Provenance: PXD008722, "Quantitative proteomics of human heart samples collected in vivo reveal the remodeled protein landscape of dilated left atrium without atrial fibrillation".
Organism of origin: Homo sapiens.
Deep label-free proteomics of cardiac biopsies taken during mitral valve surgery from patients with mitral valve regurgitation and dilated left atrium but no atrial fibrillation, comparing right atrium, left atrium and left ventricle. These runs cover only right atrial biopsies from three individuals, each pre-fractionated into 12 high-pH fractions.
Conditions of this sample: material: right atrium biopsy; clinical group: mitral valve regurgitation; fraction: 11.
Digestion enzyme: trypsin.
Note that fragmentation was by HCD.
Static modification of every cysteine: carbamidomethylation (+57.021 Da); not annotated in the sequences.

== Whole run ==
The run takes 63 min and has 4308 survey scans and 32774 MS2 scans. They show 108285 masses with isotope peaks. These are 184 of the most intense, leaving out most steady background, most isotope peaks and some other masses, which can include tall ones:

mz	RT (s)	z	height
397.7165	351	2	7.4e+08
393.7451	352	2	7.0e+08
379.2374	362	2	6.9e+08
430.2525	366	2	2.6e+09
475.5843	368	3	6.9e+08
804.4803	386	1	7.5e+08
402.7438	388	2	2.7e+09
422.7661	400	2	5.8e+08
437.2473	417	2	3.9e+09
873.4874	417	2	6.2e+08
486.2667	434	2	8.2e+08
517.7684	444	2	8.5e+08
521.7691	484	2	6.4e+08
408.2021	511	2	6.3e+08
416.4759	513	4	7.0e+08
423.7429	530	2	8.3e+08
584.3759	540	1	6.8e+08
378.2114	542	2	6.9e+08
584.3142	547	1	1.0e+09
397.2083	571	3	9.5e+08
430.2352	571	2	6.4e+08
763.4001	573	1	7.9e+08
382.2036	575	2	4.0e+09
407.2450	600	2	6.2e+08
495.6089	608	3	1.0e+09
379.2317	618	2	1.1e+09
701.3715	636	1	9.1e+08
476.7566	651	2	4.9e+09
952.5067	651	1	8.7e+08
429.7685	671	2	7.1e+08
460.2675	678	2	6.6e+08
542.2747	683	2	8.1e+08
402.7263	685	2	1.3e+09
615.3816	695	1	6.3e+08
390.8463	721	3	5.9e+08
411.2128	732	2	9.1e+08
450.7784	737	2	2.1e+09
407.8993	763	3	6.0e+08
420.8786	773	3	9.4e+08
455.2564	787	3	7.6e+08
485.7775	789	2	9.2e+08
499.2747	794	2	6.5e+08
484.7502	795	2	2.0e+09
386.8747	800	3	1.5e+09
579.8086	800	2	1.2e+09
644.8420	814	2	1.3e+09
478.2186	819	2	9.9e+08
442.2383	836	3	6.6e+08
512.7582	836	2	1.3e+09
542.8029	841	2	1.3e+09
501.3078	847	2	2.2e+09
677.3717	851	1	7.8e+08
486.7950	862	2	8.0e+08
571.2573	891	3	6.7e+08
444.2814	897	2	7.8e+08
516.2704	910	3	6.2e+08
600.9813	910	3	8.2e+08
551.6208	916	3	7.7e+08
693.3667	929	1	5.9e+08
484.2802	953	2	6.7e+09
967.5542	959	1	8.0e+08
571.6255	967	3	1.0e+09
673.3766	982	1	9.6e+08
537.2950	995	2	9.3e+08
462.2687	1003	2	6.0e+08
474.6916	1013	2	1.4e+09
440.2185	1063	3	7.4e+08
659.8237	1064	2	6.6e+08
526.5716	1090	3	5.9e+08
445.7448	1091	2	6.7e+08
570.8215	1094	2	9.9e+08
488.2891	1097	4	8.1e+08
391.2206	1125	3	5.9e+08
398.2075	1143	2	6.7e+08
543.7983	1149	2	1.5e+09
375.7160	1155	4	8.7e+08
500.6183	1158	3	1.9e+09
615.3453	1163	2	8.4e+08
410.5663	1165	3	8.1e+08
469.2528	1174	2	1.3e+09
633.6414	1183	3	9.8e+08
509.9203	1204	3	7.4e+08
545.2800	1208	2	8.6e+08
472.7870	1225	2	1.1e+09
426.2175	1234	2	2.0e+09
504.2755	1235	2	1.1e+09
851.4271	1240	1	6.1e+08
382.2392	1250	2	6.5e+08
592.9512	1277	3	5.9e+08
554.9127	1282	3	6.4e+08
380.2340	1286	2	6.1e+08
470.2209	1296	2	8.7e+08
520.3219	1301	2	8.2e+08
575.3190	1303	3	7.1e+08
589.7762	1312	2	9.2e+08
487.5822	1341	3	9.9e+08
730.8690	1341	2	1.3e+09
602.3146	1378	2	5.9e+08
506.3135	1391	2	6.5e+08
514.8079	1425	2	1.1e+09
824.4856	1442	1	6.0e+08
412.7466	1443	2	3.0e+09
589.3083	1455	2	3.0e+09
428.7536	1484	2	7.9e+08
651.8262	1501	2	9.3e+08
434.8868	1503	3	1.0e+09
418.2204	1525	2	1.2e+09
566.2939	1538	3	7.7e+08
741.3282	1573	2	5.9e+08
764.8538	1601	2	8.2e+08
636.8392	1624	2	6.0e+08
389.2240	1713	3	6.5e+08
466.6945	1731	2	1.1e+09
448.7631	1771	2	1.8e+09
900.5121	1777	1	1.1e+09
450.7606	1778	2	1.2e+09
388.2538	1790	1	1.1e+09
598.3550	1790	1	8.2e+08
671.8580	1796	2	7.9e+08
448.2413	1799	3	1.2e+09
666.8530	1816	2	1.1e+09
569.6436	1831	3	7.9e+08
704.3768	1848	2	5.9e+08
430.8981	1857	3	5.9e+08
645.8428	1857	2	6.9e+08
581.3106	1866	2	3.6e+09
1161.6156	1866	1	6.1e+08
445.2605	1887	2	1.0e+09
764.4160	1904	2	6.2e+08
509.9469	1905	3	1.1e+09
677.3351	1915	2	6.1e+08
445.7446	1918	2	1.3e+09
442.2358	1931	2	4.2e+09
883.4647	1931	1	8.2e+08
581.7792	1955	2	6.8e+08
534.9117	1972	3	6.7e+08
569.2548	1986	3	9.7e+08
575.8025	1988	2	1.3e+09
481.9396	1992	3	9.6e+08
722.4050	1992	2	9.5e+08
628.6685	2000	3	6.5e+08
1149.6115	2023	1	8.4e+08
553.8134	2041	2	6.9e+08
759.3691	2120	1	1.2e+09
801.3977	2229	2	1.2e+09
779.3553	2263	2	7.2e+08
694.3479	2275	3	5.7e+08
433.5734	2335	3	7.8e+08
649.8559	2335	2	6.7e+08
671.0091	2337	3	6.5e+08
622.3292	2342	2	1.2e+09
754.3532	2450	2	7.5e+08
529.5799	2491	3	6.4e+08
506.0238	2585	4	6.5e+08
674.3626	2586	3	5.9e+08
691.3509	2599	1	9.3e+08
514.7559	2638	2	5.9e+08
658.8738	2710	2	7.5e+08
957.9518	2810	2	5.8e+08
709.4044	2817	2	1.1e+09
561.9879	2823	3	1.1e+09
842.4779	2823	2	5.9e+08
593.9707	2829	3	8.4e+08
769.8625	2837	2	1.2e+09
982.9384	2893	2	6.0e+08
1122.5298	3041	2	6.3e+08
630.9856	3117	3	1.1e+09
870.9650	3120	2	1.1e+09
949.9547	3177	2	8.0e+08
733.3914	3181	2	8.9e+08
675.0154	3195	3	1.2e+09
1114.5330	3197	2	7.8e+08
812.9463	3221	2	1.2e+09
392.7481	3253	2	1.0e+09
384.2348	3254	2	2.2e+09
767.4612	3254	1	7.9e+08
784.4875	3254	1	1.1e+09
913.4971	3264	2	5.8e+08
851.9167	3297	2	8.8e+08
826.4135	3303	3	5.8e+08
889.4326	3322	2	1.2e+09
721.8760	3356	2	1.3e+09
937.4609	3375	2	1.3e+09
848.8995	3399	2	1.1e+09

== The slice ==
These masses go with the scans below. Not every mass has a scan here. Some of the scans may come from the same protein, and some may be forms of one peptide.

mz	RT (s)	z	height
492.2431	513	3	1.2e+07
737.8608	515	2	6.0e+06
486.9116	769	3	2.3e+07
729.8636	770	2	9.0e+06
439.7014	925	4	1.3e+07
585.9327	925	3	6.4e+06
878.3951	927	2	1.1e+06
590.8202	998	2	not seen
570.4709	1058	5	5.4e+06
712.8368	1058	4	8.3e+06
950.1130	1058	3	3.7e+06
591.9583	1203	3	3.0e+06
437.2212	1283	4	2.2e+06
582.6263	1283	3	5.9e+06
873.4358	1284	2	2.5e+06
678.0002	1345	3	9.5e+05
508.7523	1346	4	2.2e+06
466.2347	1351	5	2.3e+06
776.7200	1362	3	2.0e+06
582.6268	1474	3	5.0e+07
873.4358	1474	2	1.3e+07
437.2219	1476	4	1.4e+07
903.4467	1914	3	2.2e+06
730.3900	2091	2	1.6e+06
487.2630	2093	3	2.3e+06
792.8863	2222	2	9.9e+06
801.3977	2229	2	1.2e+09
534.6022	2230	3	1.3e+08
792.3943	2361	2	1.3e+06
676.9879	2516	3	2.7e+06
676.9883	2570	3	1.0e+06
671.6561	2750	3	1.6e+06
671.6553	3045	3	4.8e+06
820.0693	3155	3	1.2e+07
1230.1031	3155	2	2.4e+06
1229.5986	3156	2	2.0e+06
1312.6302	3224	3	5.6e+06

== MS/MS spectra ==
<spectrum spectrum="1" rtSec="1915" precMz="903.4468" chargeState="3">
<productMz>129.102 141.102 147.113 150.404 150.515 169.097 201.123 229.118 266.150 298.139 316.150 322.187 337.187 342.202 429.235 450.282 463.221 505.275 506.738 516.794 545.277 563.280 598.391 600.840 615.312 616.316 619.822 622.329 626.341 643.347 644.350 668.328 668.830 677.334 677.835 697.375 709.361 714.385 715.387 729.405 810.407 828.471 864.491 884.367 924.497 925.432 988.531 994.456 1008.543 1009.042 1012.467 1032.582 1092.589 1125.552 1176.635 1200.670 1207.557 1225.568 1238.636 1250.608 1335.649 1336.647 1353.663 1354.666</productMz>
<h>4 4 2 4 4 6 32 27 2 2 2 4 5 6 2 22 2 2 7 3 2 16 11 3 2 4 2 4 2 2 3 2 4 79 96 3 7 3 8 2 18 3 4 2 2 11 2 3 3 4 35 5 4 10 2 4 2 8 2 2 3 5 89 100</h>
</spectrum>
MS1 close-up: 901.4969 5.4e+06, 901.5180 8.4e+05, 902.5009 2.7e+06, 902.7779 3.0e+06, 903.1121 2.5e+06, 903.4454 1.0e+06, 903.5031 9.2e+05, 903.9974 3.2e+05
Sequences that fit: unidentified

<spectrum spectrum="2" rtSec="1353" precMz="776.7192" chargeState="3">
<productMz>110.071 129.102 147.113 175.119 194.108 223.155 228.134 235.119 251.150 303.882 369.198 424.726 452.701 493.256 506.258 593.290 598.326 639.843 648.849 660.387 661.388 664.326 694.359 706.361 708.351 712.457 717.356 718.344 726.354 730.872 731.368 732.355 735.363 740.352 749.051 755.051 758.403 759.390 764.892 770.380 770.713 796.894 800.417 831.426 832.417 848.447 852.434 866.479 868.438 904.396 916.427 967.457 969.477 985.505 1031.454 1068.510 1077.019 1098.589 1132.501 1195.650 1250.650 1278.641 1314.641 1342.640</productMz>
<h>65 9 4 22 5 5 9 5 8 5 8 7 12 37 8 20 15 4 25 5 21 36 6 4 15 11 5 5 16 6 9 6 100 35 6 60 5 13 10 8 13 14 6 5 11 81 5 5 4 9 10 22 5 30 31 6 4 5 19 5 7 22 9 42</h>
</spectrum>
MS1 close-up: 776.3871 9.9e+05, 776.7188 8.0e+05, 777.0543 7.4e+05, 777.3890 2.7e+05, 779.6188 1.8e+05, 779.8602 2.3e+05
Sequences that fit:
1) INVM[+15.9949]NRGDDTPLHLAASHGHR as its M+1 isotope, 99%
Protein: Scaffold protein ILK (ILK, Q13418)
Fragment matches:
175.119	y1
369.198	y3
506.258	y4
593.290	y5
664.326	y6
735.363	y7
848.447	y8
424.726	y8++
985.505	y9
493.256	y9++
1098.589	y10
1195.650	y11
598.326	y11++
648.849	y12++
706.361	y13++
228.134	b2
916.427	b8
1031.454	b9
1132.501	b10
1342.640	b12
740.352	b13++
796.894	b14++
832.417	b15++
1077.019	b20++
717.356	y7-H2O
831.426	y8-NH3
639.843	y12-H2O++
852.434	b8-CH4SO
967.457	b9-CH4SO
1278.641	b12-CH4SO
1068.510	b20-NH3++
1314.641	a12
755.051	precursor-CH4SO+++
770.380	precursor-H2O+++
770.713	precursor-NH3+++
223.155	internal LH-CO
251.150	internal LH
110.071	immonium H

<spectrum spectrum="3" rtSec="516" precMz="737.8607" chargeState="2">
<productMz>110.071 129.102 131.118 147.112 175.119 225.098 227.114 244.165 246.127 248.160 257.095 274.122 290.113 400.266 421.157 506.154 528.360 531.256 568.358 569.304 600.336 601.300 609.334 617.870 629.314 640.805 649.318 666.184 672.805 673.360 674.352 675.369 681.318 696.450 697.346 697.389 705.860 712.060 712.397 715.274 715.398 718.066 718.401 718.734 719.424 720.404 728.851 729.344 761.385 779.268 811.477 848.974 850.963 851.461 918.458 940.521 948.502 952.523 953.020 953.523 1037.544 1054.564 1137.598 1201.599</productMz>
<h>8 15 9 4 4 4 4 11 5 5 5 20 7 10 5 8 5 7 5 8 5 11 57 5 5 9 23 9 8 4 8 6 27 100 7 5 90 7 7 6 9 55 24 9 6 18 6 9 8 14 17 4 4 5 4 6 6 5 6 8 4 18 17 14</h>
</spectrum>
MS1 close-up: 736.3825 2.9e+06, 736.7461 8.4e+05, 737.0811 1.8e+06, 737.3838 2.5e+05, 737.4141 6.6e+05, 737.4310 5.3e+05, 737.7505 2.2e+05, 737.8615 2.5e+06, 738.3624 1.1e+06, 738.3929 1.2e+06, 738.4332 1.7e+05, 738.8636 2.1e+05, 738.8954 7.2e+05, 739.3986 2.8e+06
Sequences that fit:
1) ICM[+15.9949]NEDPAKRPK, 99%
Protein: Scaffold protein ILK (ILK, Q13418)
Fragment matches:
147.112	y1
244.165	y2
400.266	y3
528.360	y4
696.450	y6
811.477	y7
940.521	y8
1054.564	y9
1201.599	y10
601.300	y10++
681.318	y11++
274.122	b2
421.157	b3
779.268	b6
129.102	y1-H2O
1037.544	y9-NH3
1137.598	y10-CH4SO
569.304	y10-CH4SO++
649.318	y11-CH4SO++
672.805	y11-NH3++
715.274	b6-CH4SO
246.127	a2
705.860	precursor-CH4SO++
728.851	precursor-H2O++
729.344	precursor-NH3++
506.154	internal M[+15.9949]NED

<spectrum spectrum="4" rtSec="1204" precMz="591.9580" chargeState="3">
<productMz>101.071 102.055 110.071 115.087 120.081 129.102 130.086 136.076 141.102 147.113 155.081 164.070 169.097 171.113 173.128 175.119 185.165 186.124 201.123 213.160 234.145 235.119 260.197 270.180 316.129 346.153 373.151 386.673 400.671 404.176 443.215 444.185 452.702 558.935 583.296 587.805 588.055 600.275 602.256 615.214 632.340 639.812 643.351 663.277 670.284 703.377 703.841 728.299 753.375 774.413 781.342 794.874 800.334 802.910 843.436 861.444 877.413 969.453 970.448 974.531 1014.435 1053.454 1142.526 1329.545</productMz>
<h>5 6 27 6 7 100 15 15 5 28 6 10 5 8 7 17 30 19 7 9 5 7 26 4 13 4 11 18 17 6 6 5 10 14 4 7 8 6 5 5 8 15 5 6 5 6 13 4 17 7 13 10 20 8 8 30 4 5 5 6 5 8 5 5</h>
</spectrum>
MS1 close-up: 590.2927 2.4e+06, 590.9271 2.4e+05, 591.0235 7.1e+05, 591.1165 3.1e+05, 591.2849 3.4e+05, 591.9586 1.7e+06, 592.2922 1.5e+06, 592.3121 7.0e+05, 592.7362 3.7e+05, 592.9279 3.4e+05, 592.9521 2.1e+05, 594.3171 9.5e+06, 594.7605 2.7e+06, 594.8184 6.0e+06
Sequences that fit:
1) GKCTTDHISAAGPW[+31.9898]LK, 85%
Protein: Aconitate hydratase, mitochondrial (ACO2, Q99798)
Fragment matches:
147.113	y1
260.197	y2
632.340	y5
703.377	y6
774.413	y7
861.444	y8
974.531	y9
794.874	y14++
186.124	b2
346.153	b3
663.277	b6
800.334	b7
400.671	b7++
1142.526	b11
600.275	b12++
129.102	y1-H2O
130.086	y1-NH3
843.436	y8-H2O
169.097	b2-NH3
373.151	internal GPW[+31.9898]
444.185	internal AGPW[+31.9898]
110.071	immonium H

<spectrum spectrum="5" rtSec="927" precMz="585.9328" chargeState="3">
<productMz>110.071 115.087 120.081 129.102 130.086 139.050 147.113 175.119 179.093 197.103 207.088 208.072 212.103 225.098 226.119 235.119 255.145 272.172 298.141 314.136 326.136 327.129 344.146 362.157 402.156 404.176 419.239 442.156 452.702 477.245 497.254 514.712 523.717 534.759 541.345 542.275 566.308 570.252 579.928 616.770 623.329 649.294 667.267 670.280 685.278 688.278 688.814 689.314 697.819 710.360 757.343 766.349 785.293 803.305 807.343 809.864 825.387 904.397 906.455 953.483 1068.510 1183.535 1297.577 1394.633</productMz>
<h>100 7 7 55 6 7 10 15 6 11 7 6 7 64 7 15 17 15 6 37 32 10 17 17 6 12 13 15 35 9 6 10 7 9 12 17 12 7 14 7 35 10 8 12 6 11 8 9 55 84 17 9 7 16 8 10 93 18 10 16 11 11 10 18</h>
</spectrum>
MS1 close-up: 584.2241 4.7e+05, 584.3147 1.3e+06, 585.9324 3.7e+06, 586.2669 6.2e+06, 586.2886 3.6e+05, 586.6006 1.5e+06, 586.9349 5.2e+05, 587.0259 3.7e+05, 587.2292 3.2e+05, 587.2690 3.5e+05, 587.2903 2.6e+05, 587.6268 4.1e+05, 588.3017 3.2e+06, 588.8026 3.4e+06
Sequences that fit:
1) HSHPNDDKDSGFFPR, 99%
Protein: Anion exchange protein 3 (SLC4A3, P48751)
Fragment matches:
175.119	y1
272.172	y2
419.239	y3
566.308	y4
623.329	y5
710.360	y6
825.387	y7
953.483	y8
477.245	y8++
1068.510	y9
534.759	y9++
1183.535	y10
1297.577	y11
649.294	y11++
1394.633	y12
697.819	y12++
766.349	y13++
809.864	y14++
225.098	b2
362.157	b3
688.278	b6
803.305	b7
402.156	b7++
523.717	b9++
255.145	y2-NH3
688.814	y12-H2O++
757.343	y13-H2O++
207.088	b2-H2O
344.146	b3-H2O
785.293	b7-H2O
514.712	b9-H2O++
197.103	a2
579.928	precursor-H2O+++
212.103	internal PN
235.119	internal HP
327.129	internal PND
442.156	internal PNDD
570.252	internal PNDDK
685.278	internal PNDDKD
110.071	immonium H
120.081	immonium F
689.314	y12-H2O++ M+1

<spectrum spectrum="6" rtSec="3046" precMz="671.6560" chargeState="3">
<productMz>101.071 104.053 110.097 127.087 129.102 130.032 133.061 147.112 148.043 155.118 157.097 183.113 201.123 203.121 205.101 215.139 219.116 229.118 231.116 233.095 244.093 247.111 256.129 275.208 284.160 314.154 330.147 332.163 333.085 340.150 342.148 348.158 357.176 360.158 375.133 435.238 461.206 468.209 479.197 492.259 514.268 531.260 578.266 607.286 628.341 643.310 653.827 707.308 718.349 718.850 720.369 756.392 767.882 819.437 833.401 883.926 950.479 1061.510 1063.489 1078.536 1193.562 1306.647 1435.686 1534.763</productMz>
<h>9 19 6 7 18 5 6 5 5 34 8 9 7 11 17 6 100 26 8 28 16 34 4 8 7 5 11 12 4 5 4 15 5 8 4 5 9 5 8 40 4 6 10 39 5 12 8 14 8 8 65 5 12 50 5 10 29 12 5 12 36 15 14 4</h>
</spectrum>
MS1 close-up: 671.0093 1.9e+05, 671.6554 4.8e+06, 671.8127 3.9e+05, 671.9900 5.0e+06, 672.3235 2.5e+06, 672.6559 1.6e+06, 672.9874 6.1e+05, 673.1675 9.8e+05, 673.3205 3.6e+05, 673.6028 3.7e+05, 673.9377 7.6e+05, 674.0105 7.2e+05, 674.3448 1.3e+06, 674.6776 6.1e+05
Sequences that fit:
1) M[+15.9949]VTMVEIDQMVIDGCKK, 99%
Protein: Spermine synthase (SMS, P52788)
Fragment matches:
147.112	y1
275.208	y2
435.238	y3
492.259	y4
607.286	y5
720.369	y6
819.437	y7
950.479	y8
1078.536	y9
1193.562	y10
1306.647	y11
653.827	y11++
1435.686	y12
718.349	y12++
1534.763	y13
767.882	y13++
833.401	y14++
883.926	y15++
247.111	b2
348.158	b3
479.197	b4
578.266	b5
707.308	b6
129.102	y1-H2O
1061.510	y9-NH3
531.260	y9-NH3++
183.113	b2-CH4SO
284.160	b3-CH4SO
330.147	b3-H2O
514.268	b5-CH4SO
643.310	b6-CH4SO
756.392	b7-CH4SO
219.116	a2
201.123	internal VT
203.121	internal MV-CO
205.101	internal TM-CO
229.118	internal VE
231.116	internal MV
233.095	internal TM
244.093	internal DQ
314.154	internal VTM-H2O
332.163	internal VTM
333.085	internal DGC
342.148	internal MVE-H2O
357.176	internal IDQ
360.158	internal MVE
375.133	internal DQM
461.206	internal TMVE
101.071	immonium Q
104.053	immonium M
718.850	y12++ M+1

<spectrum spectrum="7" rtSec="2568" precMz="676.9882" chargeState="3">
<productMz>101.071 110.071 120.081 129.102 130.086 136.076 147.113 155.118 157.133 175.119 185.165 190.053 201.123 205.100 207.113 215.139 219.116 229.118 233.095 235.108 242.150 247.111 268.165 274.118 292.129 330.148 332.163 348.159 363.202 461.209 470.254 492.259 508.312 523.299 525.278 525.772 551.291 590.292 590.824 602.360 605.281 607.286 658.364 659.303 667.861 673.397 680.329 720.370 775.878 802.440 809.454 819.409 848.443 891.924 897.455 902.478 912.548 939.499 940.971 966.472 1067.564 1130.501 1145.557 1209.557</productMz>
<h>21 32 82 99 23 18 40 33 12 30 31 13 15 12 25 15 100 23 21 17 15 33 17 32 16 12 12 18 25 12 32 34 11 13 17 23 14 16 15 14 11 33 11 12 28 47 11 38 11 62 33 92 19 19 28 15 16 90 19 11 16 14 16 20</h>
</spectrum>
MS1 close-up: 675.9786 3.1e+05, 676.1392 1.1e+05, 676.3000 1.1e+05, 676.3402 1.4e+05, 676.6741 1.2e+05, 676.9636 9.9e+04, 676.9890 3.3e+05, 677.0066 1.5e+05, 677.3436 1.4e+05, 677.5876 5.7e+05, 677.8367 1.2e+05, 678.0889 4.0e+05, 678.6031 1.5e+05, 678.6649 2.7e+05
Against scan 6, the neutral mass is about 16.00 Da heavier. Recurring here: scan 6's b2, b3, y1, y4, y5 and y6. Moved by the same mass, divided by the ion's charge: scan 6's y8 to 966.472, y10 to 1209.557, y13++ to 775.878, y15++ to 891.924.
Sequences that fit:
1) M[+15.9949]VTMVEIDQM[+15.9949]VIDGCKK, 99%
Protein: Spermine synthase (SMS, P52788)
Fragment matches:
147.113	y1
492.259	y4
607.286	y5
720.370	y6
966.472	y8
1209.557	y10
605.281	y10++
775.878	y13++
891.924	y15++
247.111	b2
348.159	b3
129.102	y1-H2O
130.086	y1-NH3
902.478	y8-CH4SO
1145.557	y10-CH4SO
330.148	b3-H2O
219.116	a2
332.163	internal VTM
461.209	internal TMVE
101.071	immonium Q

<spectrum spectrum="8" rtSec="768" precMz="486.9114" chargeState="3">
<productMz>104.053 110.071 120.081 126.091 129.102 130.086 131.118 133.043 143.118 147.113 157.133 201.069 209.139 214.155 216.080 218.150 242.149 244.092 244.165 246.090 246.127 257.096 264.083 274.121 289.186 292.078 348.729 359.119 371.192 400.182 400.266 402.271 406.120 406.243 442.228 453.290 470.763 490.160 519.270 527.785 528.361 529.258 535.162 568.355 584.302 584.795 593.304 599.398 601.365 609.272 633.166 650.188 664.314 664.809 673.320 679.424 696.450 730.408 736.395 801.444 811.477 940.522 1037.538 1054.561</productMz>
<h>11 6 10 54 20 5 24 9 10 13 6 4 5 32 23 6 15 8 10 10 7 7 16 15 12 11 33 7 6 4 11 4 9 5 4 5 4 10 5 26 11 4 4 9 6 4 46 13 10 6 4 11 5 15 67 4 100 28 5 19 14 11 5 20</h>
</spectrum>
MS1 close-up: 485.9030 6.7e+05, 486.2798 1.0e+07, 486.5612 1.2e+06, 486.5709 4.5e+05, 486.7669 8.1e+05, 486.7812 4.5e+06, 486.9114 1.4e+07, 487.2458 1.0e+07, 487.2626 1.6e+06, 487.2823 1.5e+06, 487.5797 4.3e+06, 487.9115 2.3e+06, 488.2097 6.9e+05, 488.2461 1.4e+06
Against scan 3, the neutral mass is about 15.99 Da lighter. Shared peaks include scan 3's y1, y2, y3, y4, y6, y7, y8 and y9. Moved by the same mass, divided by the ion's charge: that scan's y10++ to 593.304, y11++ to 673.320.
Sequences that fit:
1) ICMNEDPAKRPK, 99%
Protein: Scaffold protein ILK (ILK, Q13418)
Fragment matches:
147.113	y1
244.165	y2
400.266	y3
528.361	y4
599.398	y5
696.450	y6
348.729	y6++
811.477	y7
406.243	y7++
940.522	y8
470.763	y8++
1054.561	y9
527.785	y9++
593.304	y10++
673.320	y11++
274.121	b2
129.102	y1-H2O
130.086	y1-NH3
679.424	y6-NH3
1037.538	y9-NH3
519.270	y9-NH3++
584.302	y10-H2O++
584.795	y10-NH3++
664.314	y11-H2O++
664.809	y11-NH3++
246.127	a2
244.092	internal NE
246.090	internal MN
264.083	internal CM-CO
292.078	internal CM
359.119	internal NED
406.120	internal CMN
453.290	internal PAKR
490.160	internal MNED
535.162	internal CMNE
104.053	immonium M
133.043	immonium C(cam)

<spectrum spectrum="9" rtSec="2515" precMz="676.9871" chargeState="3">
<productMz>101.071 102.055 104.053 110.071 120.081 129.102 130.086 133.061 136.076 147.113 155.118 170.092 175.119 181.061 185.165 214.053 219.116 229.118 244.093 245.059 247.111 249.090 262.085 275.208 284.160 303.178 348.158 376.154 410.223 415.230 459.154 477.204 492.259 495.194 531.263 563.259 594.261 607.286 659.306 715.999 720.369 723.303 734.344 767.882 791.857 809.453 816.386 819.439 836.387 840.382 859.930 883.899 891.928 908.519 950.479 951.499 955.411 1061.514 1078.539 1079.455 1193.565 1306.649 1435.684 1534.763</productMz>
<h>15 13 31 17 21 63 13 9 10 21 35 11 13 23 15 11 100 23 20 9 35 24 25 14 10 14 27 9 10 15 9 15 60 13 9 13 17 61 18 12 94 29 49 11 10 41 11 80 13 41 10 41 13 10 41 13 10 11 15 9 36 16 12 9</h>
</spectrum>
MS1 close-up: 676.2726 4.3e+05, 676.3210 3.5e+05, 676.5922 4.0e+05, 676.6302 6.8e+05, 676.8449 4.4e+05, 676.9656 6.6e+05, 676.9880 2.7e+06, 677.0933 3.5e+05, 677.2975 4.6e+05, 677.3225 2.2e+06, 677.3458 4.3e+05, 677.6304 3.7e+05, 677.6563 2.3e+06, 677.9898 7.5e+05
Same precursor as scan 7. A modification may sit on another residue here, which would move the fragments between the two sites. The peaks in common include that scan's b2, b3, y1, y4, y5, y6 and y15++.
Sequences that fit:
1) M[+15.9949]VTM[+15.9949]VEIDQMVIDGCKK, 99%
Protein: Spermine synthase (SMS, P52788)
Fragment matches:
147.113	y1
275.208	y2
492.259	y4
607.286	y5
720.369	y6
819.439	y7
410.223	y7++
950.479	y8
1078.539	y9
1193.565	y10
1306.649	y11
1435.684	y12
1534.763	y13
767.882	y13++
891.928	y15++
247.111	b2
348.158	b3
495.194	b4
594.261	b5
723.303	b6
836.387	b7
129.102	y1-H2O
130.086	y1-NH3
1061.514	y9-NH3
531.263	y9-NH3++
859.930	y15-CH4SO++
284.160	b3-CH4SO
659.306	b6-CH4SO
219.116	a2
229.118	internal VE
244.093	internal DQ
249.090	internal TM[+15.9949]
376.154	internal M[+15.9949]VE
477.204	internal TM[+15.9949]VE
101.071	immonium Q
102.055	immonium E
104.053	immonium M

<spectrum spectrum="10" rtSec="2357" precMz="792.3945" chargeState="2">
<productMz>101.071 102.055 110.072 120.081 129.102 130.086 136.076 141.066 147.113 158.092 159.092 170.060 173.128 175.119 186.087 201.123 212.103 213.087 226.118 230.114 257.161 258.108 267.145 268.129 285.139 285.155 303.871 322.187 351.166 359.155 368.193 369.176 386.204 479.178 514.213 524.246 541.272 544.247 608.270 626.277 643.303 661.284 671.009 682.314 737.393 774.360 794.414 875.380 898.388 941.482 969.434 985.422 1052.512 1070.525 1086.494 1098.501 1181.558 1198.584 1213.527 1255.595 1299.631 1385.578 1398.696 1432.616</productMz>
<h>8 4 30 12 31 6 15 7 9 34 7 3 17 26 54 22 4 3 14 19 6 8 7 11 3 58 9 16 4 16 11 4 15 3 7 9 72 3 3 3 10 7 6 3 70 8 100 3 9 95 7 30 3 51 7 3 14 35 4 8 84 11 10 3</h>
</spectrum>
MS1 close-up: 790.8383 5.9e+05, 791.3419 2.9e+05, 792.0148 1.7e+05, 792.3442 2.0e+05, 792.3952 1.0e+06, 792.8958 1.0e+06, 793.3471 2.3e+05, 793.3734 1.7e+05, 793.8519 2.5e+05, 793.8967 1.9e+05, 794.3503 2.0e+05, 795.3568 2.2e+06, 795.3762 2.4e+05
Sequences that fit:
1) NAVTQEFGPVPDT[-18.0106]AR, 50%
2) NAVTQEFGPVPD[-18.0106]TAR, 35%
Protein: Aconitate hydratase, mitochondrial (ACO2, Q99798)
Fragment matches (top candidate):
175.119	y1
541.272	y5
737.393	y7
794.414	y8
941.482	y9
1070.525	y10
1198.584	y11
1299.631	y12
1398.696	y13
186.087	b2
285.155	b3
386.204	b4
643.303	b6
1255.595	b12
524.246	y5-NH3
1052.512	y10-H2O
1181.558	y11-NH3
267.145	b3-H2O
268.129	b3-NH3
368.193	b4-H2O
369.176	b4-NH3
626.277	b6-NH3
158.092	a2
257.161	a3
173.128	internal VT-CO
201.123	internal VT
212.103	internal TQ-H2O
213.087	internal PD
230.114	internal TQ
258.108	internal QE
359.155	internal TQE
101.071	immonium Q
102.055	immonium E
120.081	immonium F

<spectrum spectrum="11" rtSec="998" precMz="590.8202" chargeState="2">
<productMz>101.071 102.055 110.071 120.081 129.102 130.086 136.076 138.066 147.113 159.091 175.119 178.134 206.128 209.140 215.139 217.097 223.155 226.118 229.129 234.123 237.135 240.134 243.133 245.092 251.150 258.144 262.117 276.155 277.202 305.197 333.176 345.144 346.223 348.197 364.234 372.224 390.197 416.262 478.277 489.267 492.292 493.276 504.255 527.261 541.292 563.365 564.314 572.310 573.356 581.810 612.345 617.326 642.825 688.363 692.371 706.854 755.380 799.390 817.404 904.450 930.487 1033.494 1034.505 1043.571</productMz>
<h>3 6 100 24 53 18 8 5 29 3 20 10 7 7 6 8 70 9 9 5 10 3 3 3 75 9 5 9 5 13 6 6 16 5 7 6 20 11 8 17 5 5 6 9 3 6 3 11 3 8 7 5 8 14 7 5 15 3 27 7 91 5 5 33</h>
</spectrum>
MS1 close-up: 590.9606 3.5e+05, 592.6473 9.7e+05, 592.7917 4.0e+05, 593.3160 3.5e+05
Sequences that fit:
1) HLIEAQVGGEK, 99%
Protein: Aconitate hydratase, mitochondrial (ACO2, Q99798)
Fragment matches:
147.113	y1
276.155	y2
333.176	y3
390.197	y4
489.267	y5
617.326	y6
688.363	y7
817.404	y8
930.487	y9
1043.571	y10
251.150	b2
364.234	b3
493.276	b4
564.314	b5
692.371	b6
129.102	y1-H2O
130.086	y1-NH3
258.144	y2-H2O
799.390	y8-H2O
346.223	b3-H2O
223.155	a2
581.810	precursor-H2O++
215.139	internal IE-CO
243.133	internal IE
101.071	immonium Q
102.055	immonium E
110.071	immonium H

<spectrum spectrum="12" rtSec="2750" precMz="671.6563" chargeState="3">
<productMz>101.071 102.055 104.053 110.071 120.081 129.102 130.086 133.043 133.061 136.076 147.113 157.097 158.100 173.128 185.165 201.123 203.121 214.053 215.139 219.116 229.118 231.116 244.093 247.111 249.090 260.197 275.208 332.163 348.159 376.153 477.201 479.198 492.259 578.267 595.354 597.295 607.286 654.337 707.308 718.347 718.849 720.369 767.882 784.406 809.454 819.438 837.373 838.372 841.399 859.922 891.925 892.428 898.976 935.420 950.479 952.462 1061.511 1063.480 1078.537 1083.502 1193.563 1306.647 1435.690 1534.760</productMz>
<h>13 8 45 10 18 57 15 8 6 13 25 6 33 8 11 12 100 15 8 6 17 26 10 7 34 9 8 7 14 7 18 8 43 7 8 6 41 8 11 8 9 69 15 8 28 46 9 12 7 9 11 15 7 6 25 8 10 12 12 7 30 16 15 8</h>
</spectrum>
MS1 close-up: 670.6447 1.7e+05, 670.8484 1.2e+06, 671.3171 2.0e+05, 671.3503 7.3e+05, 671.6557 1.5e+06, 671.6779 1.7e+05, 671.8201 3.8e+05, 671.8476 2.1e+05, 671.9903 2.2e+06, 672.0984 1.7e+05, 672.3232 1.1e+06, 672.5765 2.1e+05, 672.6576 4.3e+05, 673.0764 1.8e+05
The same precursor as scan 6, but 5 min earlier. A modification may sit on another residue here, which would move the fragments between the two sites. Recurring here: scan 6's y8, y9, y10, y11, y12, y12++, y13 and y13++.
Sequences that fit:
1) MVTM[+15.9949]VEIDQMVIDGCKK, 99%
Protein: Spermine synthase (SMS, P52788)
Fragment matches:
147.113	y1
275.208	y2
492.259	y4
607.286	y5
720.369	y6
819.438	y7
950.479	y8
1078.537	y9
1193.563	y10
1306.647	y11
1435.690	y12
718.347	y12++
1534.760	y13
767.882	y13++
841.399	y14++
891.925	y15++
231.116	b2
332.163	b3
479.198	b4
578.267	b5
707.308	b6
935.420	b8
1063.480	b9
129.102	y1-H2O
130.086	y1-NH3
1061.511	y9-NH3
859.922	y15-CH4SO++
203.121	a2
173.128	internal VT-CO
201.123	internal VT
219.116	internal M[+15.9949]V-CO
229.118	internal VE
244.093	internal DQ
247.111	internal M[+15.9949]V
249.090	internal TM[+15.9949]
348.159	internal VTM[+15.9949]
376.153	internal M[+15.9949]VE
477.201	internal TM[+15.9949]VE
101.071	immonium Q
102.055	immonium E
104.053	immonium M
133.043	immonium C(cam)
718.849	y12++ M+1
892.428	y15++ M+1

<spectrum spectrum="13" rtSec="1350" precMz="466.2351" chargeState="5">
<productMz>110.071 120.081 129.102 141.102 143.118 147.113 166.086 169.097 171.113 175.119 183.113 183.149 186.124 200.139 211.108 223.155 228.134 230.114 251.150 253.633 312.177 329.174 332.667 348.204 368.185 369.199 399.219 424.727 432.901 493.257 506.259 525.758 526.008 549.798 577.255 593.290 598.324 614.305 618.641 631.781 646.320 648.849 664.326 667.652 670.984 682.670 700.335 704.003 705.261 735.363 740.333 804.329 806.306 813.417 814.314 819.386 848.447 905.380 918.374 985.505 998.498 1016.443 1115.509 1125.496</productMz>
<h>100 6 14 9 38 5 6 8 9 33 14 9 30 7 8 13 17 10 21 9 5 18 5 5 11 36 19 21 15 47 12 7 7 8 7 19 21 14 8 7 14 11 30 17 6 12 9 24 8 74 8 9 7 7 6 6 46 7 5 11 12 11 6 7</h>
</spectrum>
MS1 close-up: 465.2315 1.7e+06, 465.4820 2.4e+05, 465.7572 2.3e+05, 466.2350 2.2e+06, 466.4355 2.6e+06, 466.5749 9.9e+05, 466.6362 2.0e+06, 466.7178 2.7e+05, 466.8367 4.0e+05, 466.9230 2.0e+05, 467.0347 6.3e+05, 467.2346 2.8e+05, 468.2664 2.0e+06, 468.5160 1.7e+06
Sequences that fit:
1) INVM[+15.9949]NRGDDTPLHLAASHGHR, 99%
Protein: Scaffold protein ILK (ILK, Q13418)
Fragment matches:
175.119	y1
312.177	y2
369.199	y3
506.259	y4
253.633	y4++
593.290	y5
664.326	y6
332.667	y6++
735.363	y7
368.185	y7++
848.447	y8
424.727	y8++
985.505	y9
493.257	y9++
329.174	y9+++
549.798	y10++
598.324	y11++
399.219	y11+++
648.849	y12++
432.901	y12+++
618.641	y17+++
667.652	y18+++
228.134	b2
646.320	y6-H2O
211.108	b2-NH3
200.139	a2
223.155	internal LH-CO
230.114	internal AAS
251.150	internal LH
348.204	internal PLH
110.071	immonium H

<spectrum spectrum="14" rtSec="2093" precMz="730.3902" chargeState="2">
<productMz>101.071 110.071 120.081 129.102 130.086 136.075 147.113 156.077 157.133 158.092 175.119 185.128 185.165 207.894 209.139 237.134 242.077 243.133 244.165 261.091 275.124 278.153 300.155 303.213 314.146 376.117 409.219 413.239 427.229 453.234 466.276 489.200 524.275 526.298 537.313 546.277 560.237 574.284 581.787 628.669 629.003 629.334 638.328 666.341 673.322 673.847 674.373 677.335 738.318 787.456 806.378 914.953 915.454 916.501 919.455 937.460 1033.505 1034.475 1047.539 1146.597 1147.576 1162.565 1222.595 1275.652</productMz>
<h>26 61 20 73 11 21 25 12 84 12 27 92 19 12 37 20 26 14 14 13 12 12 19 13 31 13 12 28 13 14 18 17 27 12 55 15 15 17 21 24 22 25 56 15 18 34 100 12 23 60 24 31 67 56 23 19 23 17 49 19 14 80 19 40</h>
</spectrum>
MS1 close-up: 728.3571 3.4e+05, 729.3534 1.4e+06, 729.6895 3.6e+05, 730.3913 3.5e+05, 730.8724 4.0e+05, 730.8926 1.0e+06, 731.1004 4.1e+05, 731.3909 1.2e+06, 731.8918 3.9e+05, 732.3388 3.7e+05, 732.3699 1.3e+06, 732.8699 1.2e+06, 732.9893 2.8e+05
Sequences that fit:
1) LALDMEIHAYRK, 99%
Protein: Prelamin-A/C (LMNA, P02545)
Fragment matches:
147.113	y1
303.213	y2
466.276	y3
537.313	y4
674.373	y5
787.456	y6
916.501	y7
1047.539	y8
524.275	y8++
1162.565	y9
581.787	y9++
1275.652	y10
638.328	y10++
673.847	y11++
185.128	b2
413.239	b4
673.322	b6
129.102	y1-H2O
130.086	y1-NH3
453.234	b8-H2O++
157.133	a2
243.133	internal EI
261.091	internal ME
300.155	internal ALD
376.117	internal DME
489.200	internal LDME
110.071	immonium H
136.075	immonium Y

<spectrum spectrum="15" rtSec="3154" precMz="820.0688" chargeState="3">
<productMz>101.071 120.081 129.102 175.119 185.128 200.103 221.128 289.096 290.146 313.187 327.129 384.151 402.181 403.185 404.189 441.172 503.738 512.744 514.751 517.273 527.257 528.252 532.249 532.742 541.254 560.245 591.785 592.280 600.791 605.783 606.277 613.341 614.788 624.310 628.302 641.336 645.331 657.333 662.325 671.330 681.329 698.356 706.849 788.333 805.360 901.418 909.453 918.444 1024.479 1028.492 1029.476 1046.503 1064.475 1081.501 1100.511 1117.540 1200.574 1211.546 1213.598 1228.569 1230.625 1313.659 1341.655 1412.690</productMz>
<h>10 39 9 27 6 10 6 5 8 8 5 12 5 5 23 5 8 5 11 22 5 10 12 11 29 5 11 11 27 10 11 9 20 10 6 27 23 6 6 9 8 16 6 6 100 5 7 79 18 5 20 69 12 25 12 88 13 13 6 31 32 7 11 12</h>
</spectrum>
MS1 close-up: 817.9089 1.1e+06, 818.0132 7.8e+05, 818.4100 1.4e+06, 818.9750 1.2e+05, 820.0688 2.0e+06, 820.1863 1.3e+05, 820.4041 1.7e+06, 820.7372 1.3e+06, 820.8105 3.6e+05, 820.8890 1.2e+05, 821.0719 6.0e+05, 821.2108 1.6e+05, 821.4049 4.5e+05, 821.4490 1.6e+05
Sequences that fit:
1) QNREIGPNDGFLAQLCQLNDR, 99%
Protein: Dual specificity protein phosphatase 3 (DUSP3, P51452)
Fragment matches:
175.119	y1
290.146	y2
404.189	y3
517.273	y4
645.331	y5
805.360	y6
403.185	y6++
918.444	y7
1046.503	y8
1117.540	y9
1230.625	y10
528.252	b4
641.336	b5
698.356	b6
909.453	b8
1024.479	b9
512.744	b9++
1081.501	b10
541.254	b10++
1228.569	b11
614.788	b11++
1341.655	b12
671.330	b12++
1412.690	b13
706.849	b13++
628.302	y5-NH3
788.333	y6-NH3
901.418	y7-NH3
1028.492	y8-H2O
1029.476	y8-NH3
514.751	y8-H2O++
1100.511	y9-NH3
1213.598	y10-NH3
624.310	b5-NH3
681.329	b6-NH3
503.738	b9-H2O++
1064.475	b10-NH3
532.249	b10-H2O++
532.742	b10-NH3++
1211.546	b11-NH3
605.783	b11-H2O++
606.277	b11-NH3++
662.325	b12-H2O++
101.071	a1
613.341	a5
1200.574	a11
1313.659	a12
185.128	internal LA
200.103	internal AQ
289.096	internal CQ
313.187	internal LAQ
327.129	internal PND
384.151	internal GPND
402.181	internal QLC
120.081	immonium F

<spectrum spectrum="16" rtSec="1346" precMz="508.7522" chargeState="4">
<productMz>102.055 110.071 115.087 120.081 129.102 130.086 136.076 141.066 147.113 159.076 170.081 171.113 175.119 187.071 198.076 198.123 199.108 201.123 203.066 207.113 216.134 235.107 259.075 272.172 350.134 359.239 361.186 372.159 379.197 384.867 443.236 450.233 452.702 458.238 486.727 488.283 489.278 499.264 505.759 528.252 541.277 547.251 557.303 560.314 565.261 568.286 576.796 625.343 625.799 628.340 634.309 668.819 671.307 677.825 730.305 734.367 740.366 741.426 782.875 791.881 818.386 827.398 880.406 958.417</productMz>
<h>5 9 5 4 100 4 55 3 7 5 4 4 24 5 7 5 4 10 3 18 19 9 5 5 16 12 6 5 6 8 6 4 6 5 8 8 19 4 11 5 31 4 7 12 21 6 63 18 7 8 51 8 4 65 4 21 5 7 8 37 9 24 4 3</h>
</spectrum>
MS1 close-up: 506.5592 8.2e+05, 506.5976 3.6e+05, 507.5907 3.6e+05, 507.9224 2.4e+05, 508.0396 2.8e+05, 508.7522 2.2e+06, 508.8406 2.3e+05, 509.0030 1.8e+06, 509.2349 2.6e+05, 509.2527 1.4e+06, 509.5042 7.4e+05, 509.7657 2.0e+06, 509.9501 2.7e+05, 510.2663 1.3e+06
Sequences that fit:
1) SKYADLSDAANRN[+0.9840]HEALR, 90%
2) SKYADLSDAAN[+0.9840]RNHEALR, 5%
Protein: Peripherin (PRPH, P41219)
Fragment matches (top candidate):
175.119	y1
359.239	y3
488.283	y4
625.343	y5
740.366	y6
505.759	y8++
541.277	y9++
361.186	y9+++
576.796	y10++
384.867	y10+++
634.309	y11++
677.825	y12++
734.367	y13++
791.881	y14++
528.252	y14+++
827.398	y15++
216.134	b2
379.197	b3
450.233	b4
565.261	b5
880.406	b8
568.286	y10-NH3++
625.799	y11-NH3++
668.819	y12-H2O++
782.875	y14-H2O++
198.123	b2-H2O
199.108	b2-NH3
547.251	b5-H2O
159.076	internal AD-CO
187.071	internal AD
201.123	internal LS
203.066	internal SD
207.113	internal YA-CO
235.107	internal YA
350.134	internal YAD
102.055	immonium E
110.071	immonium H
136.076	immonium Y

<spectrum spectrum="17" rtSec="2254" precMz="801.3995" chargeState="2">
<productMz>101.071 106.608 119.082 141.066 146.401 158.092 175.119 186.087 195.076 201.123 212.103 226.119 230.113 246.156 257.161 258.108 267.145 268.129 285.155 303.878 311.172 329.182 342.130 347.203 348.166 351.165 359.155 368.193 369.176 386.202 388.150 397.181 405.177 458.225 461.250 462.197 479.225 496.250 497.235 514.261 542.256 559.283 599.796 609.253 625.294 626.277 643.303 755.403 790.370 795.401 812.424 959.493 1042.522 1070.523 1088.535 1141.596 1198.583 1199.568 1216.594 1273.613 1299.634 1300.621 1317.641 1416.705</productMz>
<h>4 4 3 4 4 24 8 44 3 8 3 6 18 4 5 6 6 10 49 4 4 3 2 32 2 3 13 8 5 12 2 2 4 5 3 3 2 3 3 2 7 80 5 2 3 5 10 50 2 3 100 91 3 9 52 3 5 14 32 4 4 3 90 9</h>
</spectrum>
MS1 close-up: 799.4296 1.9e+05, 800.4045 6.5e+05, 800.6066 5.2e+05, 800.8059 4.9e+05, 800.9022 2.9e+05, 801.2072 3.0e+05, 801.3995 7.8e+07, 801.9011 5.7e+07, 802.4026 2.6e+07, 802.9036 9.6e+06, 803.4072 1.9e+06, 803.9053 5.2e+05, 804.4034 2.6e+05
Sequences that fit:
1) NAVTQEFGPVPDTAR, 99%
Protein: Aconitate hydratase, mitochondrial (ACO2, Q99798)
Fragment matches:
175.119	y1
246.156	y2
347.203	y3
559.283	y5
755.403	y7
812.424	y8
959.493	y9
1088.535	y10
1216.594	y11
1317.641	y12
1416.705	y13
186.087	b2
285.155	b3
386.202	b4
514.261	b5
643.303	b6
790.370	b7
542.256	y5-NH3
795.401	y8-NH3
1070.523	y10-H2O
1198.583	y11-H2O
1199.568	y11-NH3
599.796	y11-H2O++
1299.634	y12-H2O
1300.621	y12-NH3
267.145	b3-H2O
268.129	b3-NH3
368.193	b4-H2O
369.176	b4-NH3
496.250	b5-H2O
497.235	b5-NH3
625.294	b6-H2O
626.277	b6-NH3
158.092	a2
257.161	a3
201.123	internal VT
212.103	internal TQ-H2O
230.113	internal TQ
258.108	internal QE
311.172	internal VTQ-H2O
329.182	internal VTQ
359.155	internal TQE
405.177	internal QEF
458.225	internal VTQE
462.197	internal QEFG
101.071	immonium Q

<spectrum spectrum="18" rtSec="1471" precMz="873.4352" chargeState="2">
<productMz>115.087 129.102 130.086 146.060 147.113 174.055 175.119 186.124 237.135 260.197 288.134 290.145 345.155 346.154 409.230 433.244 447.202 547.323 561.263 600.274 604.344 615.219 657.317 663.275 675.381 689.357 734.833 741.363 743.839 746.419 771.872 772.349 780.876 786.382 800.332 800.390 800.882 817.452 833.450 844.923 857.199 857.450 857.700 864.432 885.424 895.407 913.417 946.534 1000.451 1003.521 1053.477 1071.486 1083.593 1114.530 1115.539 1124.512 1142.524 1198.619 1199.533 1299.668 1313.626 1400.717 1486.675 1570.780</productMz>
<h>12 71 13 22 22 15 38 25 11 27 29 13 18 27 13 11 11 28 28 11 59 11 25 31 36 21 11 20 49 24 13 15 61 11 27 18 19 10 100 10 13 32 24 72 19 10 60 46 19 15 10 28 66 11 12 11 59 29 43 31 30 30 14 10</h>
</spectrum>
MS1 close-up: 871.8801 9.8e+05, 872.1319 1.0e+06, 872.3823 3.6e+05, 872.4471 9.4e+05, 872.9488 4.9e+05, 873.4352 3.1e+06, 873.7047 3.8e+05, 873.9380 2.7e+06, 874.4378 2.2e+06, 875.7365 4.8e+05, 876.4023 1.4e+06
Compared with scan 4, this peptide measures about 28.00 Da lighter. The peaks in common include that scan's b2, b3, b6, b7, b11, b12++, y1 and y2. Moved by the same mass: that scan's y5 to 604.344, y6 to 675.381, y7 to 746.419, y8 to 833.450, y9 to 946.534.
Sequences that fit:
1) GKCTTDHISAAGPW[+3.9949]LK, 90%
Protein: Aconitate hydratase, mitochondrial (ACO2, Q99798)
Fragment matches:
147.113	y1
260.197	y2
547.323	y4
604.344	y5
675.381	y6
746.419	y7
833.450	y8
946.534	y9
1083.593	y10
1198.619	y11
1299.668	y12
1400.717	y13
780.876	y14++
844.923	y15++
186.124	b2
346.154	b3
447.202	b4
663.275	b6
800.332	b7
913.417	b8
1000.451	b9
1071.486	b10
1142.524	b11
600.274	b12++
1486.675	b14
743.839	b14++
129.102	y1-H2O
130.086	y1-NH3
433.244	y3-NH3
771.872	y14-H2O++
895.407	b8-H2O
1053.477	b10-H2O
1124.512	b11-H2O
734.833	b14-H2O++
885.424	a8
1114.530	a11
864.432	precursor-H2O++
288.134	internal PW[+3.9949]
345.155	internal GPW[+3.9949]
1115.539	a11 M+1

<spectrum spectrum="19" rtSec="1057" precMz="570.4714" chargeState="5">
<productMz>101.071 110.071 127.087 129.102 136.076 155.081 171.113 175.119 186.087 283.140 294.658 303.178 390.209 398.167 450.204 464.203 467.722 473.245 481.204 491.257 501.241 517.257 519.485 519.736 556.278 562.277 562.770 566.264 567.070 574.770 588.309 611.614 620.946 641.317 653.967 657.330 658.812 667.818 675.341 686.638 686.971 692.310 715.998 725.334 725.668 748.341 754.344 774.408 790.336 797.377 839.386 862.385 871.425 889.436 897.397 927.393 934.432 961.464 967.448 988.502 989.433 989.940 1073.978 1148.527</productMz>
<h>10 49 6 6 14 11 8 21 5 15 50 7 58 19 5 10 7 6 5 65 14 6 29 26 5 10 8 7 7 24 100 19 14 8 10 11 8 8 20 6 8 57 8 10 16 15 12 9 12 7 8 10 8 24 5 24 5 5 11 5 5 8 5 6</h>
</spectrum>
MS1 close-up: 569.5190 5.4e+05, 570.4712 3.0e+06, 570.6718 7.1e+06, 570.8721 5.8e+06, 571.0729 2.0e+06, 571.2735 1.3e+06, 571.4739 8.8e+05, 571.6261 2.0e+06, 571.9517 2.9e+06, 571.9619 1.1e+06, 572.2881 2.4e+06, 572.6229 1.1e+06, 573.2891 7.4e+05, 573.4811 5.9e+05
Sequences that fit:
1) PGQDTYQHPPKDSSGQHVDVSPTSQR, 99%
Protein: Aconitate hydratase, mitochondrial (ACO2, Q99798)
Fragment matches:
175.119	y1
303.178	y2
390.209	y3
491.257	y4
588.309	y5
294.658	y5++
675.341	y6
774.408	y7
889.436	y8
988.502	y9
961.464	y18++
641.317	y18+++
155.081	b2
283.140	b3
398.167	b4
790.336	b7
927.393	b8
464.203	b8++
862.385	b16++
620.946	b17+++
653.967	b18+++
692.310	b19+++
725.334	b20+++
754.344	b21+++
473.245	y4-H2O
657.330	y6-H2O
871.425	y8-H2O
481.204	b5-H2O
127.087	a2
567.070	precursor-NH3^5
186.087	internal GQ
101.071	immonium Q
110.071	immonium H
136.076	immonium Y
725.668	b20+++ M+1

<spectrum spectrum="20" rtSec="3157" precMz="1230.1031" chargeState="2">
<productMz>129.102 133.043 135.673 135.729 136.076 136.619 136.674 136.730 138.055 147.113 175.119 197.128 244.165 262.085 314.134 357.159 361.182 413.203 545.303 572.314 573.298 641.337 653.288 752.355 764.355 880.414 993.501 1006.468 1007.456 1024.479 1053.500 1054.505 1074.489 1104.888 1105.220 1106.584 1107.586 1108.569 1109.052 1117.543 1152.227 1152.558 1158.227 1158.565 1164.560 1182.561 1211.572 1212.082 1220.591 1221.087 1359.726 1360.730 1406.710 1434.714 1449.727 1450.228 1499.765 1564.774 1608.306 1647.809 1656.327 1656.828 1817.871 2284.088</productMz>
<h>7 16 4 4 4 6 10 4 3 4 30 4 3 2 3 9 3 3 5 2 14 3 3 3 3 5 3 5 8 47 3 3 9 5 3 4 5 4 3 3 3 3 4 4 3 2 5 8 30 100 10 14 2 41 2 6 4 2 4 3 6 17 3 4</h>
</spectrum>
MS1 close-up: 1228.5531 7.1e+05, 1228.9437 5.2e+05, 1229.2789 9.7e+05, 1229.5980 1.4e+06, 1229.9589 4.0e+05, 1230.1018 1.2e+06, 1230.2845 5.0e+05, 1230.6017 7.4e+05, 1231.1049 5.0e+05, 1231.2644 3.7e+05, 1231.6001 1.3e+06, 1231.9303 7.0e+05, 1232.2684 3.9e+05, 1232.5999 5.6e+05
Sequences that fit:
1) QNREIGPNDGFLAQLCQLNDR as its M+1 isotope, 70%
Protein: Dual specificity protein phosphatase 3 (DUSP3, P51452), if the peptide is right
Fragment matches:
175.119	y1
1117.543	y9
1434.714	y12
1817.871	y16
641.337	b5
1024.479	b9
2284.088	b20
1006.468	b9-H2O
1007.456	b9-NH3
1220.591	precursor-H2O++
1221.087	precursor-NH3++
133.043	immonium C(cam)

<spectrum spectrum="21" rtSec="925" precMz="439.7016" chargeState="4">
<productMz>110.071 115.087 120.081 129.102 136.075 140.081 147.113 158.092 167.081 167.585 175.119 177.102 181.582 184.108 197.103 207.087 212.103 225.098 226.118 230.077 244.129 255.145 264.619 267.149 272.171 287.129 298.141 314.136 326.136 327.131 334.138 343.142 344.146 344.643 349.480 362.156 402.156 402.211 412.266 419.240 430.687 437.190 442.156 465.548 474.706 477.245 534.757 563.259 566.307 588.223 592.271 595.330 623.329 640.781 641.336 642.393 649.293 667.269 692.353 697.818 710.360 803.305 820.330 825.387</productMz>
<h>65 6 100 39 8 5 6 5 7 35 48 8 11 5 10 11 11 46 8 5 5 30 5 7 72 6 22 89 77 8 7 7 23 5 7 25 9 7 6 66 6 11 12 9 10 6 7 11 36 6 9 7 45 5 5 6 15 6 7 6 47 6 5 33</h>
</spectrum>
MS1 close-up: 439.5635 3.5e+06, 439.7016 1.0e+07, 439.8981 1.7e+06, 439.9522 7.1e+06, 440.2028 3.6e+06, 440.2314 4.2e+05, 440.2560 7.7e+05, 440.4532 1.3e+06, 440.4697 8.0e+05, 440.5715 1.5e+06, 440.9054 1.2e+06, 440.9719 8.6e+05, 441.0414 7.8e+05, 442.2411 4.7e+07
The same neutral mass as scan 5, at another charge and at about the same time. The peaks in common include scan 5's y4, y5, y6, y7, y8++, y9++, y11++ and y12++.
Sequences that fit:
1) HSHPNDDKDSGFFPR, 99%
Protein: Anion exchange protein 3 (SLC4A3, P48751)
Fragment matches:
175.119	y1
272.171	y2
419.240	y3
566.307	y4
623.329	y5
710.360	y6
825.387	y7
477.245	y8++
534.757	y9++
592.271	y10++
649.293	y11++
697.818	y12++
465.548	y12+++
225.098	b2
362.156	b3
181.582	b3++
287.129	b5++
344.643	b6++
803.305	b7
402.156	b7++
349.480	b9+++
158.092	y1-NH3
255.145	y2-NH3
402.211	y3-NH3
692.353	y6-H2O
640.781	y11-NH3++
207.087	b2-H2O
344.146	b3-H2O
197.103	a2
184.108	internal PN-CO
212.103	internal PN
230.077	internal ND
244.129	internal DK
327.131	internal PND
442.156	internal PNDD
110.071	immonium H
120.081	immonium F

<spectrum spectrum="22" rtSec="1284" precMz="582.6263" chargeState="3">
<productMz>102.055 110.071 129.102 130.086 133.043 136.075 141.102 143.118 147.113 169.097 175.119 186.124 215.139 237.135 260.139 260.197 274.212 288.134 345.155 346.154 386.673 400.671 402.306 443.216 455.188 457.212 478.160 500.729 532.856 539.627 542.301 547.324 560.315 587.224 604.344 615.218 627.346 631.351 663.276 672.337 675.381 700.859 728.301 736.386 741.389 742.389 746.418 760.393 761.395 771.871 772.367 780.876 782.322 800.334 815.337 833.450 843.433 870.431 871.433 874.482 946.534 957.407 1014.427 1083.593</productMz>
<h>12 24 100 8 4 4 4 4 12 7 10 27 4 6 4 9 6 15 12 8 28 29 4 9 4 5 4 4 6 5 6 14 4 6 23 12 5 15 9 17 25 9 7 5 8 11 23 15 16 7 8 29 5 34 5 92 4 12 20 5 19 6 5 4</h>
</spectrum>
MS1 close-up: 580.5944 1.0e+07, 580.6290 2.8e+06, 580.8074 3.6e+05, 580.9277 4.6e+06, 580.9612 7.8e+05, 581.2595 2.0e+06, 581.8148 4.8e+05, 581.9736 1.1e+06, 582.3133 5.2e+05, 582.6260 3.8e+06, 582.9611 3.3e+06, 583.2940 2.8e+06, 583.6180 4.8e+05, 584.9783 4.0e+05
Same neutral mass as scan 18, at another charge, but 3 min earlier. The peaks in common include scan 18's y4, y5, y6, y7, y8, y9, y10 and y14++.
Sequences that fit:
1) GKCTTDHISAAGPW[+3.9949]LK, 90%
Protein: Aconitate hydratase, mitochondrial (ACO2, Q99798)
Fragment matches:
147.113	y1
260.197	y2
547.324	y4
604.344	y5
675.381	y6
746.418	y7
833.450	y8
946.534	y9
1083.593	y10
542.301	y10++
700.859	y13++
780.876	y14++
186.124	b2
346.154	b3
663.276	b6
800.334	b7
400.671	b7++
457.212	b8++
500.729	b9++
129.102	y1-H2O
130.086	y1-NH3
771.871	y14-H2O++
772.367	y14-NH3++
169.097	b2-NH3
782.322	b7-H2O
260.139	internal PW[+3.9949]-CO
288.134	internal PW[+3.9949]
345.155	internal GPW[+3.9949]
455.188	internal TTDH
478.160	internal CTTD
110.071	immonium H
133.043	immonium C(cam)

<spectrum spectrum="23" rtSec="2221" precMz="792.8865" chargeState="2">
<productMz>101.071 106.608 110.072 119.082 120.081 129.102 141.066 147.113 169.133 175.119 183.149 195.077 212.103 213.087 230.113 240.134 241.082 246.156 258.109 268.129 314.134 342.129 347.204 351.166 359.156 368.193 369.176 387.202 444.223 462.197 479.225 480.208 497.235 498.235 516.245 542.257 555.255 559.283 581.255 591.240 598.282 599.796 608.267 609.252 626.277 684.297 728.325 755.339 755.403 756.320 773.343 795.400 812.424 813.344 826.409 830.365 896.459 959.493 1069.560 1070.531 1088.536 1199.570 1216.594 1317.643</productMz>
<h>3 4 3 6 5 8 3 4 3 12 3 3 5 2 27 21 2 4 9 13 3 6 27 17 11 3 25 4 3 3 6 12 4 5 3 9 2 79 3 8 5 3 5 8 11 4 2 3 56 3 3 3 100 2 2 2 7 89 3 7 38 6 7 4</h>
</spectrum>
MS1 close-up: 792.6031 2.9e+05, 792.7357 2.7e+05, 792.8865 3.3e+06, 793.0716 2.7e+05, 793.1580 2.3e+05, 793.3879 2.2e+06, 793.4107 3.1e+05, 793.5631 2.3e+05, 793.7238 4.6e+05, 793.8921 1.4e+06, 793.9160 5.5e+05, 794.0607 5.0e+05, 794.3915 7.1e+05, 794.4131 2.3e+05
Relative to scan 17, the neutral mass is about 17.03 Da lighter. Shared peaks include scan 17's y3, y5, y7, y8, y9, y10, y11 and y12. Shifted by that mass: scan 17's b3 to 268.129, b4 to 369.176, b5 to 497.235, b6 to 626.277, b7 to 773.343.
Sequences that fit:
1) N[-17.0265]AVTQEFGPVPDTAR, 70%
Protein: Aconitate hydratase, mitochondrial (ACO2, Q99798), if the peptide is right
Fragment matches:
175.119	y1
246.156	y2
347.204	y3
559.283	y5
755.403	y7
812.424	y8
959.493	y9
1088.536	y10
1216.594	y11
1317.643	y12
268.129	b3
369.176	b4
497.235	b5
626.277	b6
773.343	b7
830.365	b8
444.223	y4-H2O
542.257	y5-NH3
795.400	y8-NH3
1070.531	y10-H2O
1199.570	y11-NH3
599.796	y11-H2O++
351.166	b4-H2O
479.225	b5-H2O
480.208	b5-NH3
608.267	b6-H2O
609.252	b6-NH3
755.339	b7-H2O
756.320	b7-NH3
813.344	b8-NH3
141.066	a2
240.134	a3
598.282	a6
212.103	internal TQ-H2O
213.087	internal PD
230.113	internal TQ
258.109	internal QE
314.134	internal PDT
359.156	internal TQE
462.197	internal QEFG
101.071	immonium Q
120.081	immonium F

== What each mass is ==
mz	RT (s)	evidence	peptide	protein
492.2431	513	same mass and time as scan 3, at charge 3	ICM[+15.9949]NEDPAKRPK	ILK
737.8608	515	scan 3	ICM[+15.9949]NEDPAKRPK	ILK
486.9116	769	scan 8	ICMNEDPAKRPK	ILK
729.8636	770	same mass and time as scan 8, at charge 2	ICMNEDPAKRPK	ILK
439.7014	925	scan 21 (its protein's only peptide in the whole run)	HSHPNDDKDSGFFPR	SLC4A3 (rests on one peptide)
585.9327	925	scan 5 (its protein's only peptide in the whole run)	HSHPNDDKDSGFFPR	SLC4A3 (rests on one peptide)
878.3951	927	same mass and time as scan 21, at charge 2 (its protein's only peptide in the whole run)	HSHPNDDKDSGFFPR	SLC4A3 (rests on one peptide)
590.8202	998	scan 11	HLIEAQVGGEK	ACO2
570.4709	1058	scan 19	PGQDTYQHPPKDSSGQHVDVSPTSQR	ACO2
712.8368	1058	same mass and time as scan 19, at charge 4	PGQDTYQHPPKDSSGQHVDVSPTSQR	ACO2
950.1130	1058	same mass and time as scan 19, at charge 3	PGQDTYQHPPKDSSGQHVDVSPTSQR	ACO2
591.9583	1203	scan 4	GKCTTDHISAAGPW[+31.9898]LK	ACO2
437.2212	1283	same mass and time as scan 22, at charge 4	GKCTTDHISAAGPW[+3.9949]LK	ACO2
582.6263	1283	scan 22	GKCTTDHISAAGPW[+3.9949]LK	ACO2
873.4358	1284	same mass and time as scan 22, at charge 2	GKCTTDHISAAGPW[+3.9949]LK	ACO2
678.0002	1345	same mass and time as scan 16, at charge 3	SKYADLSDAANRN[+0.9840]HEALR (site uncertain)	PRPH
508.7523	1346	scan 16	SKYADLSDAANRN[+0.9840]HEALR (site uncertain)	PRPH
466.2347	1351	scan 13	INVM[+15.9949]NRGDDTPLHLAASHGHR	ILK
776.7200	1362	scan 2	INVM[+15.9949]NRGDDTPLHLAASHGHR as its M+1 isotope	ILK
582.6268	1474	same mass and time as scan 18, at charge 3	GKCTTDHISAAGPW[+3.9949]LK	ACO2
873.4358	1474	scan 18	GKCTTDHISAAGPW[+3.9949]LK	ACO2
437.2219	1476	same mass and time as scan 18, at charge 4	GKCTTDHISAAGPW[+3.9949]LK	ACO2
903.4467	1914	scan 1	unlabelled	-
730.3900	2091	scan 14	LALDMEIHAYRK	LMNA
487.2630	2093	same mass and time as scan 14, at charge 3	LALDMEIHAYRK	LMNA
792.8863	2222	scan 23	N[-17.0265]AVTQEFGPVPDTAR (uncertain)	ACO2, if the peptide is right
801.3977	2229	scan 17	NAVTQEFGPVPDTAR	ACO2
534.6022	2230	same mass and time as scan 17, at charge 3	NAVTQEFGPVPDTAR	ACO2
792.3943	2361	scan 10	NAVTQEFGPVPDT[-18.0106]AR (site uncertain)	ACO2
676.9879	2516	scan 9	M[+15.9949]VTM[+15.9949]VEIDQMVIDGCKK	SMS
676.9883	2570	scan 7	M[+15.9949]VTMVEIDQM[+15.9949]VIDGCKK	SMS
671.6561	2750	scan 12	MVTM[+15.9949]VEIDQMVIDGCKK	SMS
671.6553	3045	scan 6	M[+15.9949]VTMVEIDQMVIDGCKK	SMS
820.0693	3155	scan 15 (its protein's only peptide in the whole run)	QNREIGPNDGFLAQLCQLNDR	DUSP3 (rests on one peptide)
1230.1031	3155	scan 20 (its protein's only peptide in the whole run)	QNREIGPNDGFLAQLCQLNDR as its M+1 isotope (uncertain)	DUSP3, if the peptide is right (rests on one peptide)
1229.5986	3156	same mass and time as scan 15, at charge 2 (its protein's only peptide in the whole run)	QNREIGPNDGFLAQLCQLNDR	DUSP3 (rests on one peptide)
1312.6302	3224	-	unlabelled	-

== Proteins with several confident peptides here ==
- Scans 2, 3, 8 and 13: 2 peptides of Scaffold protein ILK (ILK, Q13418). These scans cover residues 60-80 and 427-438 of its 452 residues.
- Scans 4, 10, 11, 17, 18, 19 and 22: 4 peptides of Aconitate hydratase, mitochondrial (ACO2, Q99798). These scans cover residues 128-138, 539-564, 590-605 and 634-648 of its 780 residues. Scan 23 may belong here too.